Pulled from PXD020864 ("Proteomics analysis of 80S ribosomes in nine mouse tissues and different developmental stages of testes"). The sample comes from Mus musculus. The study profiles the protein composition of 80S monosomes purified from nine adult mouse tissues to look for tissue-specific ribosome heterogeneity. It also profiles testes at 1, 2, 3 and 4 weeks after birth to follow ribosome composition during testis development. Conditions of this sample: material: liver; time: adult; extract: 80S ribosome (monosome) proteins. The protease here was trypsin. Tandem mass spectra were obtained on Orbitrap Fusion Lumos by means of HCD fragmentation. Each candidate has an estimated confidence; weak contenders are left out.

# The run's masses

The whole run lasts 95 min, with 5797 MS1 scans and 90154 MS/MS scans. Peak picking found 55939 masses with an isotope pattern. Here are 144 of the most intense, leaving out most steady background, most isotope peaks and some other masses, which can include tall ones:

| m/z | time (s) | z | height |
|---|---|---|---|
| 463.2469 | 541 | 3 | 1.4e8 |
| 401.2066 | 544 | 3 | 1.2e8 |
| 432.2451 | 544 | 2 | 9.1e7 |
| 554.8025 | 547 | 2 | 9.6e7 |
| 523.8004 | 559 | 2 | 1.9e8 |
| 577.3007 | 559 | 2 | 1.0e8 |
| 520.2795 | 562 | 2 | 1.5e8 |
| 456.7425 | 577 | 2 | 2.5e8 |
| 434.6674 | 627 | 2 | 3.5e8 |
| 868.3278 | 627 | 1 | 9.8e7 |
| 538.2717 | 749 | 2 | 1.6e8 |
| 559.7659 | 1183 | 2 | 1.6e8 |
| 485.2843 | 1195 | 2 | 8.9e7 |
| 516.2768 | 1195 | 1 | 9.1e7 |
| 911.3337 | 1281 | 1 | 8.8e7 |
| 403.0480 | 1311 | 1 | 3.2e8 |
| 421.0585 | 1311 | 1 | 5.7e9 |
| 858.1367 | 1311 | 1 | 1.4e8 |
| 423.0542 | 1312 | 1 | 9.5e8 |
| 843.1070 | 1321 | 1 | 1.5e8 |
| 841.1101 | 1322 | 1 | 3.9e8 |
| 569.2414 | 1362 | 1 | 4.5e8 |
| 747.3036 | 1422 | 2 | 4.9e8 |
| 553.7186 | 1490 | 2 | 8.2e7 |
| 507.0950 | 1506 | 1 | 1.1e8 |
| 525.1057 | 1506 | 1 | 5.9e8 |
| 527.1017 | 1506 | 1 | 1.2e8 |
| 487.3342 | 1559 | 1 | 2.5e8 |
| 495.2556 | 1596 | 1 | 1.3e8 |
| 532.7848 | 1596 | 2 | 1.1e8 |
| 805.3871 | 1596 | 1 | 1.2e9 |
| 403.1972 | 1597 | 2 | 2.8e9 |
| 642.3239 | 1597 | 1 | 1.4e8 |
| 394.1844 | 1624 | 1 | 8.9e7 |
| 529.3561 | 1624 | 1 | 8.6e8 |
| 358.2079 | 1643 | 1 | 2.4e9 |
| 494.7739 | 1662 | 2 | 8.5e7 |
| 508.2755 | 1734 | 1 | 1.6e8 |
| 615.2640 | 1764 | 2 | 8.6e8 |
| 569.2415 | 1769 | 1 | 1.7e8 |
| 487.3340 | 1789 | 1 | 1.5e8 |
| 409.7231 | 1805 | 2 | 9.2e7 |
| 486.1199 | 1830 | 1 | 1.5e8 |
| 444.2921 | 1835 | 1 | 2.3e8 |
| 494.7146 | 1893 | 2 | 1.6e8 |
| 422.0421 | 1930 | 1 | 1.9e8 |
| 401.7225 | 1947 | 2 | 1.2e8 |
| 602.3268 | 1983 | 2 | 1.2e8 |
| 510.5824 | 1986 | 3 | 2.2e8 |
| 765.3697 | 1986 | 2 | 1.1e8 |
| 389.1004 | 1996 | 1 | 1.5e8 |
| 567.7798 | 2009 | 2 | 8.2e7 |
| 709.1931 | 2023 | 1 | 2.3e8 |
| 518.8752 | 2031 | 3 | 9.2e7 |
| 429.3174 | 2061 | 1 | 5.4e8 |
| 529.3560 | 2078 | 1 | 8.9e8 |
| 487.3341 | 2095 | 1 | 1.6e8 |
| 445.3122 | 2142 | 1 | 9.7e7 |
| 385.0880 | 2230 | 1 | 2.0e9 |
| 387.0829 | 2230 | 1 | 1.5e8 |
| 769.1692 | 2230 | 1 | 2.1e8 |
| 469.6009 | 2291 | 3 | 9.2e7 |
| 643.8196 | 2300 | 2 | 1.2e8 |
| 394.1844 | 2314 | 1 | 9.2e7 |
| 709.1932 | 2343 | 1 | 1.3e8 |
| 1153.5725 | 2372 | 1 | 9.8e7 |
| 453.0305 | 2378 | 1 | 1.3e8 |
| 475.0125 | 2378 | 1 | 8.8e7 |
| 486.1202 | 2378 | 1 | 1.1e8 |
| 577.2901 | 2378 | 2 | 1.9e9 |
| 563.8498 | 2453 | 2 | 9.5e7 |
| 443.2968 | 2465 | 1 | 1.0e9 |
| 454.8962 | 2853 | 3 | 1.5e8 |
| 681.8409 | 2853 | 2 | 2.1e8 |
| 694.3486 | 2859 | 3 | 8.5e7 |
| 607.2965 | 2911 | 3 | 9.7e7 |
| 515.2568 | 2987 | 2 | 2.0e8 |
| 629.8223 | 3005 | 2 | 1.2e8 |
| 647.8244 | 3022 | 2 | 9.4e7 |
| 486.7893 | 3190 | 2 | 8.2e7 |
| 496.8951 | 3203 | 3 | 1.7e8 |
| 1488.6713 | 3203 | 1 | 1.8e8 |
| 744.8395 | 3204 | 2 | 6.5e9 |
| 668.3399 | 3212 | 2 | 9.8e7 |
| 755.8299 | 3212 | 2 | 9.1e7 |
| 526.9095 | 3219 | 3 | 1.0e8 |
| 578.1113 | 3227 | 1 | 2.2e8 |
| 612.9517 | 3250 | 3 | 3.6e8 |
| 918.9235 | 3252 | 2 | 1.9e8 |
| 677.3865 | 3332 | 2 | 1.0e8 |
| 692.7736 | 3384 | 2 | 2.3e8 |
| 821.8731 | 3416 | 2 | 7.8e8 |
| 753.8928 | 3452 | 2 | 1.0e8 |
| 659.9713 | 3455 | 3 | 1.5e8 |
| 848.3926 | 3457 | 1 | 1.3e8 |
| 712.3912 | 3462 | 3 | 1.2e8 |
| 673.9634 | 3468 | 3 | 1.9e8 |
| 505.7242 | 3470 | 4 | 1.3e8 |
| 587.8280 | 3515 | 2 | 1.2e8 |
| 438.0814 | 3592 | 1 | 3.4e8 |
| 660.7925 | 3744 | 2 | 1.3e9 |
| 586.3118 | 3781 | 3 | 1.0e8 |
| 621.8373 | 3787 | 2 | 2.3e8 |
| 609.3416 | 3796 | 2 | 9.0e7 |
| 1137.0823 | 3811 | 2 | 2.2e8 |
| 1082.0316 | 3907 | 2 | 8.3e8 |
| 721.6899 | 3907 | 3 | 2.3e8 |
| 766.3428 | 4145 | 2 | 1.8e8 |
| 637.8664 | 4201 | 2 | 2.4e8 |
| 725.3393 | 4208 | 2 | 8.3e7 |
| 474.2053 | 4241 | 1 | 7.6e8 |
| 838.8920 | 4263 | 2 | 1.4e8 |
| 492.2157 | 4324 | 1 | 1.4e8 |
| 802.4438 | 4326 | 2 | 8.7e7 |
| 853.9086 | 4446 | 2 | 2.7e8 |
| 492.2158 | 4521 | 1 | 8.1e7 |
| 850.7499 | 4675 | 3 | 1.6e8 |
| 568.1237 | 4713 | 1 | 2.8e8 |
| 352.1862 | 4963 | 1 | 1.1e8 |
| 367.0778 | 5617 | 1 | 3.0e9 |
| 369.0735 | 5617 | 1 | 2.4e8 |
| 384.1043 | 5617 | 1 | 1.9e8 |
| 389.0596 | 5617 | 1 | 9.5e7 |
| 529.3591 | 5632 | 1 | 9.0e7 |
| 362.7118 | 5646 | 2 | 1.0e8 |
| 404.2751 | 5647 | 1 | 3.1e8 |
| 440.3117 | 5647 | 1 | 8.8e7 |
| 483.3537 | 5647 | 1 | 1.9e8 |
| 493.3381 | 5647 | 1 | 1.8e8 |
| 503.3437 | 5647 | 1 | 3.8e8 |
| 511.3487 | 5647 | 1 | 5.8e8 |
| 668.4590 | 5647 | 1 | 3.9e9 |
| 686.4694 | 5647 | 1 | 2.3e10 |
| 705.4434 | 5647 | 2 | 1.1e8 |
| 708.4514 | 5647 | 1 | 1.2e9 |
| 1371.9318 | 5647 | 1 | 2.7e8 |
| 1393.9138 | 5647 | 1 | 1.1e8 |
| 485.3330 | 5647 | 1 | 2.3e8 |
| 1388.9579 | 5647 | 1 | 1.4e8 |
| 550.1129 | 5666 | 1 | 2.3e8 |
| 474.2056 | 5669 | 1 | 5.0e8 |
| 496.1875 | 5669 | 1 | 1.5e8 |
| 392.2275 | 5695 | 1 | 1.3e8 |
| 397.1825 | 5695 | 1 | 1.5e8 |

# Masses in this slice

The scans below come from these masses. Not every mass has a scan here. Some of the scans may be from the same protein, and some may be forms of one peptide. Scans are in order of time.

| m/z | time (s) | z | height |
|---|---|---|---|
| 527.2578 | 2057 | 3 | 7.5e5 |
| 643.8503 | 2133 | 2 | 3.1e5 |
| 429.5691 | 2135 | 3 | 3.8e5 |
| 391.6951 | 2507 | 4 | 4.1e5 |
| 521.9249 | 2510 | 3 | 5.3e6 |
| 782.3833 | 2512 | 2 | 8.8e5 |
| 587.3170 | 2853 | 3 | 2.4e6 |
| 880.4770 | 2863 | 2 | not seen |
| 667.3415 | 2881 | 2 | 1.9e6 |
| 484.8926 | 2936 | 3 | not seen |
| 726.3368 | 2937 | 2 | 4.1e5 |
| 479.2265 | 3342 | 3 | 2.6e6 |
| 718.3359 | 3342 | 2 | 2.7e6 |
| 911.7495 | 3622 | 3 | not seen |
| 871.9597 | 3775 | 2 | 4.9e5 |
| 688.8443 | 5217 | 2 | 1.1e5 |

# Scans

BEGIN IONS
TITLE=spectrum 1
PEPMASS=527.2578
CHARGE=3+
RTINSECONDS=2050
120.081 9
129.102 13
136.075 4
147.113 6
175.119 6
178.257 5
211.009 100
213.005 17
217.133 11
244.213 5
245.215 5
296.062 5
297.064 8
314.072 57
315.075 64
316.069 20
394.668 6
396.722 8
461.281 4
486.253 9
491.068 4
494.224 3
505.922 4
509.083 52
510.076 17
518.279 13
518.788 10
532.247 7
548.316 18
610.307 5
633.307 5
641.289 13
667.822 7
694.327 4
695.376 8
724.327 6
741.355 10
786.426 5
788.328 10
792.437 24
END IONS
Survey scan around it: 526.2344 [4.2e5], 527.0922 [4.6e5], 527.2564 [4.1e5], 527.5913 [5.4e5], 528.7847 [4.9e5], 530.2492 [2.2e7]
Explained peaks: 175.119 y1+ +R, 461.281 y4+ +TGK, 548.316 y5+ +S, 792.437 y7+ +PF, 396.722 y7++, 494.224 b4+, 641.289 b5+ +F, 788.328 b6+ +M(ox), 394.668 b6++, 724.327 b6-CH4SO+, 694.327 b12-H2O++, 505.922 prec-CH4SO+++, 120.081 imm(F), 136.075 imm(Y)
ID: KSDYFM(ox)PFSTGKR
Probability correct: 0.99

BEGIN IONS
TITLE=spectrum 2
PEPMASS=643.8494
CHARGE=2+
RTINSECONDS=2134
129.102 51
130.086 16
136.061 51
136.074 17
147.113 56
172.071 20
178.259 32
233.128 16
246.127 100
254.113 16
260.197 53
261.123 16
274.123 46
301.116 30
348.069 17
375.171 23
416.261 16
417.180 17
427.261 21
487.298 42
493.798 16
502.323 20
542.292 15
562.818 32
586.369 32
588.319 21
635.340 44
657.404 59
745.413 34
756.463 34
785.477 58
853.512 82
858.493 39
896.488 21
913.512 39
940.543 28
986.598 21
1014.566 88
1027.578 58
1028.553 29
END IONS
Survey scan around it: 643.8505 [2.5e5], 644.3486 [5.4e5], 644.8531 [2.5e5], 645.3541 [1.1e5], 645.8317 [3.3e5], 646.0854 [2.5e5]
Explained peaks: 147.113 y1+ +K, 260.197 y2+ +L, 502.323 y4+ +LE, 745.413 y6+ +QD, 858.493 y7+ +L, 493.798 y8++ +K, 172.071 b2+ +NG, 301.116 b3+ +E, 542.292 b5+ +KL, 129.102 y1-H2O+, 130.086 y1-NH3+, 635.340 prec-NH3++
ID: NGEKLQDLELK
Probability correct: 0.99
Looks chimeric with: C(cam)LTQQAVALQR [z=2] - 274.123 b2+, 375.171 b3+, 416.261 y3+, 487.298 y4+, 586.369 y5+, 657.404 y6+, 1014.566 y9+

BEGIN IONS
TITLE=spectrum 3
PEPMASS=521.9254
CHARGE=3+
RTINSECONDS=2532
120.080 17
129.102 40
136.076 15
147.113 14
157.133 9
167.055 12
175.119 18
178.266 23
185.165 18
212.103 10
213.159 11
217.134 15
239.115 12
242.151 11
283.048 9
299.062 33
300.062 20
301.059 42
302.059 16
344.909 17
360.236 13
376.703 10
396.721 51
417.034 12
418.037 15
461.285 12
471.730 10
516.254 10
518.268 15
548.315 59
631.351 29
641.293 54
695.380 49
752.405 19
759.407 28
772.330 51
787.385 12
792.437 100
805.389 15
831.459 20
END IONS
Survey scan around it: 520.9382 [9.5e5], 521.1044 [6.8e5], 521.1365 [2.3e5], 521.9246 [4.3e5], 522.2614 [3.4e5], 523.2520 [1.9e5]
Against scan 1, this peptide measures about 16.00 Da lighter. Recurring here: that scan's b5+, y1+, y4+, y5+, y7+ and y7++. Moved by the same mass: that scan's b6+ to 772.330.
Explained peaks: 175.119 y1+ +R, 360.236 y3+ +GK, 461.285 y4+ +T, 548.315 y5+ +S, 695.380 y6+ +F, 792.437 y7+ +P, 396.721 y7++, 641.293 b5+, 772.330 b6+ +M, 516.254 prec-NH3+++, 120.080 imm(F), 136.076 imm(Y)
ID: KSDYFMPFSTGKR
Probability correct: 0.99

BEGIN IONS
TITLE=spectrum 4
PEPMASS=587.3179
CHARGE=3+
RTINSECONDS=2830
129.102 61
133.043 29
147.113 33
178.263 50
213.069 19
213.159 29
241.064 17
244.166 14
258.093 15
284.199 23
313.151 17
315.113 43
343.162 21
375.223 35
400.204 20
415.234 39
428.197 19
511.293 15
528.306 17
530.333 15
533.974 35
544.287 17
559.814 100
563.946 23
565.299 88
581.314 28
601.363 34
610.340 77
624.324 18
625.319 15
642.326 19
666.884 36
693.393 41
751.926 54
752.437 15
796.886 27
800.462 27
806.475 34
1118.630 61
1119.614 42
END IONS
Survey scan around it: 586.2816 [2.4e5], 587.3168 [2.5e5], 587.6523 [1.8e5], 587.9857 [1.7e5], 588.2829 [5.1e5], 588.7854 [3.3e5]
Explained peaks: 147.113 y1+ +K, 565.299 y5+, 693.393 y6+ +K, 806.475 y7+ +I, 511.293 y9++ +SQ, 1118.630 y10+ +P, 559.814 y10++, 610.340 y11++ +T, 666.884 y12++ +L, 751.926 y14++ +GL, 800.462 y15++ +P, 533.974 y15+++, 258.093 b2+ +C(cam)P, 315.113 b3+ +G, 428.197 b4+ +L, 642.326 b6+ +LT, 129.102 y1-H2O+, 624.324 b6-H2O+, 133.043 a1+, 400.204 a4+, 581.314 prec-H2O+++, 284.199 internal-GLL, 313.151 internal-PSQ
ID: C(cam)PGLLTPSQIKPGTYK
Probability correct: 0.99

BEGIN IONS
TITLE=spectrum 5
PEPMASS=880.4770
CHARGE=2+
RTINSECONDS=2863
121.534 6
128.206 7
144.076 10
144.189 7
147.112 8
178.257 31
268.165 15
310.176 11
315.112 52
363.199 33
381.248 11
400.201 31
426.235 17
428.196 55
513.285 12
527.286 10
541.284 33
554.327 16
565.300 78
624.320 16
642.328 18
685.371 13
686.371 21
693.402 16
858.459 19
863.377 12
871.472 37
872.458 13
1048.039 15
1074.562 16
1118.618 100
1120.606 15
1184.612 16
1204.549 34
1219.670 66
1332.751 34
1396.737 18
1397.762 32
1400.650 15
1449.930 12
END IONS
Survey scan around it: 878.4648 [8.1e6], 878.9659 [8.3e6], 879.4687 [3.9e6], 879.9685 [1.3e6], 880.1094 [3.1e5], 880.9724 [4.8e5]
The same neutral mass as scan 4, at another charge. The peaks in common include scan 4's b3+, b4+, b6+, y1+, y5+, y6+ and y10+.
Explained peaks: 147.112 y1+ +K, 310.176 y2+ +Y, 565.300 y5+ +PGT, 693.402 y6+ +K, 1118.618 y10+, 1219.670 y11+ +T, 1332.751 y12+ +L, 315.112 b3+ +C(cam)PG, 428.196 b4+ +L, 541.284 b5+ +L, 642.328 b6+ +T, 624.320 b6-H2O+, 400.201 a4+, 513.285 a5+, 871.472 prec-H2O++, 268.165 internal-PGL, 381.248 internal-PGLL, 426.235 internal-PSQI, 554.327 internal-PSQIK
ID: C(cam)PGLLTPSQIKPGTYK
Probability correct: 0.99

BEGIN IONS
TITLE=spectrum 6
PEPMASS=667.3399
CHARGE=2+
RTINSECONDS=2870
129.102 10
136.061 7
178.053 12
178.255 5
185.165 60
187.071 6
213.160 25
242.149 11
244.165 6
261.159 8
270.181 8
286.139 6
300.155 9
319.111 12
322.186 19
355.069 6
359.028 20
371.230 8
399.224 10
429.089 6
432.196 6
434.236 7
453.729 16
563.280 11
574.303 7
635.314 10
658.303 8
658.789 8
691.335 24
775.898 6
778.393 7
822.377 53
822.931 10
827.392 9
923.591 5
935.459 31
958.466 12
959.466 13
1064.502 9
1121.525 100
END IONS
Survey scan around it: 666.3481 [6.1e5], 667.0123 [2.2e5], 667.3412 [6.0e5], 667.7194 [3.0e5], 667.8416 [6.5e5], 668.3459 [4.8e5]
Explained peaks: 434.236 y4+, 563.280 y5+ +E, 691.335 y6+ +Q, 822.377 y7+ +M, 935.459 y8+ +I, 1064.502 y9+ +E, 1121.525 y10+ +G, 213.160 b2+ +LV, 270.181 b3+ +G, 399.224 b4+ +E, 185.165 a2+, 371.230 a4+, 187.071 internal-GE, 286.139 internal-VGE, 300.155 internal-GEI
ID: LVGEIMQETGTR
Probability correct: 0.99

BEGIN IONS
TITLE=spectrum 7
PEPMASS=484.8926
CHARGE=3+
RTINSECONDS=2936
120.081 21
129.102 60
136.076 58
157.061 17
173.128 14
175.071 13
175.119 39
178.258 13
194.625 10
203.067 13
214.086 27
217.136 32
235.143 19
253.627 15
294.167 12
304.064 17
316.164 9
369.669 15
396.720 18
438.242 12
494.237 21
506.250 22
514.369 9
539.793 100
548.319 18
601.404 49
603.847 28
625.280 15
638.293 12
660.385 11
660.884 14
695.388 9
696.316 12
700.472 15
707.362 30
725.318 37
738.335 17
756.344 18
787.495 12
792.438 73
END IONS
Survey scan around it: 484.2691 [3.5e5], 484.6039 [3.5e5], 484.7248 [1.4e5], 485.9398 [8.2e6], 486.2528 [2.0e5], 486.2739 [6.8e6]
Explained peaks: 175.119 y1+ +R, 548.319 y5+, 695.388 y6+ +F, 792.438 y7+ +P, 396.720 y7++, 203.067 b2+ +SD, 175.071 a2+, 120.081 imm(F), 136.076 imm(Y)
ID: SDYFM(ox)PFSTGKR with an M+1 precursor
Probability correct: 0.85

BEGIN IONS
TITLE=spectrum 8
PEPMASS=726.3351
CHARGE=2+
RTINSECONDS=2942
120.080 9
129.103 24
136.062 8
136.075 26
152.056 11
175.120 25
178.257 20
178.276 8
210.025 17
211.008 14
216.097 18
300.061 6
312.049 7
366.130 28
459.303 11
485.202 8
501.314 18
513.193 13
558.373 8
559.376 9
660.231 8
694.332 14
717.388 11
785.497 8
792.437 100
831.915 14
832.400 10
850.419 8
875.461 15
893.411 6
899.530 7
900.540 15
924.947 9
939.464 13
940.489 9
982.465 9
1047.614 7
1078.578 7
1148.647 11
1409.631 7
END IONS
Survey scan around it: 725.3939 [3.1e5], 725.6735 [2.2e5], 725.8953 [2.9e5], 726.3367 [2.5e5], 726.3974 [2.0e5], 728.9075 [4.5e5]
Relative to scan 1, the neutral mass is about 128.10 Da lighter. Recurring here: that scan's y1+ and y7+. Moved by the same mass: that scan's b4+ to 366.130 (b3+ here), b5+ to 513.193 (b4+ here), b6+ to 660.231 (b5+ here).
Explained peaks: 175.120 y1+ +R, 792.437 y7+, 939.464 y8+ +M(ox), 366.130 b3+ +SDY, 513.193 b4+ +F, 660.231 b5+ +M(ox), 485.202 a4+, 694.332 prec-CH4SO++, 120.080 imm(F), 136.075 imm(Y)
ID: SDYFM(ox)PFSTGKR
Probability correct: 0.90

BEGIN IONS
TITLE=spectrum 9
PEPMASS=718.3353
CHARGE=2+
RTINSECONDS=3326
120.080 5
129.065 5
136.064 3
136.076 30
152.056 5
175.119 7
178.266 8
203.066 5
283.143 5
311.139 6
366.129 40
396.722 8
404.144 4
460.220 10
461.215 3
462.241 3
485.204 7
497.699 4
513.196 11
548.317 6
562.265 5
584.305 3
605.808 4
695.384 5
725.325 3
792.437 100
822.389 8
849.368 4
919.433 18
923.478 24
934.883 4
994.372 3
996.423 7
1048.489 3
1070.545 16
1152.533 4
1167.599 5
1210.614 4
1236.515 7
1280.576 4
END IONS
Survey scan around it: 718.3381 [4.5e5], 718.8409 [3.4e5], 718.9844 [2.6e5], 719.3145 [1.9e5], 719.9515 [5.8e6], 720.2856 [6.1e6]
Relative to scan 8, the neutral mass is about 16.00 Da lighter. Shared peaks include scan 8's b3+, b4+, y1+ and y7+. Moved by the same mass: that scan's y8+ to 923.478.
Explained peaks: 175.119 y1+ +R, 548.317 y5+, 695.384 y6+ +F, 792.437 y7+ +P, 396.722 y7++, 923.478 y8+ +M, 462.241 y8++, 1070.545 y9+ +F, 203.066 b2+ +SD, 366.129 b3+ +Y, 513.196 b4+ +F, 485.204 a4+, 283.143 internal-YF-CO, 311.139 internal-YF, 120.080 imm(F), 136.076 imm(Y)
ID: SDYFMPFSTGKR
Probability correct: 0.99

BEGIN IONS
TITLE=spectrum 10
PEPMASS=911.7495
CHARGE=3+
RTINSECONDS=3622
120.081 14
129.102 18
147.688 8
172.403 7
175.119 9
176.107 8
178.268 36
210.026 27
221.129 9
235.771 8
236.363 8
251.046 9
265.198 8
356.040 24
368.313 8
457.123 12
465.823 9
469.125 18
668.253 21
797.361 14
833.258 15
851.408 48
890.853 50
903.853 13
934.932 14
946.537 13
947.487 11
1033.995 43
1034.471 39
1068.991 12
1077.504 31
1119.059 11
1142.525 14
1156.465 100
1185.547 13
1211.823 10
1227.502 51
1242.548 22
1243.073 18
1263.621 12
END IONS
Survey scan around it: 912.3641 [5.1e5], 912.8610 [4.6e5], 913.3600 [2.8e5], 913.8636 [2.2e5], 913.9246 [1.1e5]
Explained peaks: 175.119 y1+ +R, 946.537 y8+, 1263.621 y11+ +DSD, 934.932 y16++, 1033.995 y18++ +PT, 1077.504 y19++ +S, 1185.547 y21++ +SE, 1242.548 y22++ +N, 1068.991 y19-NH3++, 221.129 a2+, 120.081 imm(F)
ID: FTNSESPTSYSHMDSDKLSGLWSR with an M+1 precursor
Probability correct: 0.90

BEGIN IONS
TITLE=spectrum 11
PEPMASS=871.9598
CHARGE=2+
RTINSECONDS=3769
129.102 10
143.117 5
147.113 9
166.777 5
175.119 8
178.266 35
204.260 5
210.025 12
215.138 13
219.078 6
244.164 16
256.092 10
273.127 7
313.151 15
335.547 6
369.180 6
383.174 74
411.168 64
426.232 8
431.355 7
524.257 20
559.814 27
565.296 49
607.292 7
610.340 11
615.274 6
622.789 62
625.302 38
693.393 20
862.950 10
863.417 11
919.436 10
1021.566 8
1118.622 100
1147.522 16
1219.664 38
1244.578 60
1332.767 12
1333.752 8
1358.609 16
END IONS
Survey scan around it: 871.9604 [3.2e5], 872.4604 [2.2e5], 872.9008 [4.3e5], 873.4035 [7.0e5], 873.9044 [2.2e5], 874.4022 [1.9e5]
Explained peaks: 147.113 y1+ +K, 565.296 y5+, 693.393 y6+ +K, 1021.566 y9+ +SQI, 1118.622 y10+ +P, 559.814 y10++, 1219.664 y11+ +T, 610.340 y11++, 1332.767 y12+ +L, 411.168 b4+, 524.257 b5+ +L, 625.302 b6+ +T, 129.102 y1-H2O+, 607.292 b6-H2O+, 919.436 b9-H2O+, 383.174 a4+, 862.950 prec-H2O++, 215.138 internal-LT, 313.151 internal-PSQ, 426.232 internal-PSQI
ID: C(pyrocam)PGLLTPSQIKPGTYK
Probability correct: 0.35

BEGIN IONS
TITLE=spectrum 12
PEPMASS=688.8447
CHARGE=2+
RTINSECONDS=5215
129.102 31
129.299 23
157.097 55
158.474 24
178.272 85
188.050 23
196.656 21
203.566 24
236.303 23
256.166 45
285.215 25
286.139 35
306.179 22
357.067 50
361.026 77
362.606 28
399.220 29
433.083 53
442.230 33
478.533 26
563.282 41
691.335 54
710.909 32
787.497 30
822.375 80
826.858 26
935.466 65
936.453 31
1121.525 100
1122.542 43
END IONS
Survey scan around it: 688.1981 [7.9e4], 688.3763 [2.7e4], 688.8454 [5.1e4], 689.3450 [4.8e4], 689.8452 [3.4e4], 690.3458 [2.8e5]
Compared with scan 6, the neutral mass is about 43.01 Da heavier. Recurring here: that scan's y5+, y6+, y7+, y8+ and y10+. Moved by the same mass: that scan's b2+ to 256.166, b4+ to 442.230.
Explained peaks: 563.282 y5+, 691.335 y6+ +Q, 822.375 y7+ +M, 935.466 y8+ +I, 1121.525 y10+ +GE, 157.097 b1+ +(carb)-L, 256.166 b2+ +V, 442.230 b4+ +GE, 129.102 a1+, 286.139 internal-VGE
ID: (carb)-LVGEIMQETGTR
Probability correct: 0.80

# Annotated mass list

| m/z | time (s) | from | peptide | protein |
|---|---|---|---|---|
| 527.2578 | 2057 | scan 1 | KSDYFM(ox)PFSTGKR | Cyp2c29 (or a close relative) |
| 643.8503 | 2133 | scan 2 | NGEKLQDLELK | Hdlbp |
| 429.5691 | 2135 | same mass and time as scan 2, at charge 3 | NGEKLQDLELK | Hdlbp |
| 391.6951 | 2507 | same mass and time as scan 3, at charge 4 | KSDYFMPFSTGKR | Cyp2c29 (or a close relative) |
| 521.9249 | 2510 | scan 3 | KSDYFMPFSTGKR | Cyp2c29 (or a close relative) |
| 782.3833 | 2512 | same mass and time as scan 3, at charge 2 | KSDYFMPFSTGKR | Cyp2c29 (or a close relative) |
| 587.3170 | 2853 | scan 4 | C(cam)PGLLTPSQIKPGTYK | Urah |
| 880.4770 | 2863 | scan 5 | C(cam)PGLLTPSQIKPGTYK | Urah |
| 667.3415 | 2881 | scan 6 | LVGEIMQETGTR | Hdlbp |
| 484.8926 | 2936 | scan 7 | SDYFM(ox)PFSTGKR with an M+1 precursor | Cyp2c29 (or a close relative) |
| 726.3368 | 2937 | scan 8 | SDYFM(ox)PFSTGKR | Cyp2c29 (or a close relative) |
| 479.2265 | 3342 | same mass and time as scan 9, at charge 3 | SDYFMPFSTGKR | Cyp2c29 (or a close relative) |
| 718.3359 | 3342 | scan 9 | SDYFMPFSTGKR | Cyp2c29 (or a close relative) |
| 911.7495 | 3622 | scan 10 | FTNSESPTSYSHMDSDKLSGLWSR with an M+1 precursor | Tor1aip2 |
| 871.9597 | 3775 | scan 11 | C(pyrocam)PGLLTPSQIKPGTYK (only a guess) | Urah, if the peptide is right |
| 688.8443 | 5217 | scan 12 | (carb)-LVGEIMQETGTR (uncertain) | Hdlbp, if the peptide is right |

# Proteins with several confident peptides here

- Scans 1, 3, 7, 8 and 9: 2 peptides of Cytochrome P450 2C29 (Cyp2c29, Q64458). These scans cover residues 421-433 of its 490 residues. Each could also come from a close relative.
- Scans 2 and 6: 2 peptides of Vigilin (Hdlbp, Q8VDJ3). These scans cover residues 169-179 and 244-255 of its 1268 residues. Scan 12 may belong here too.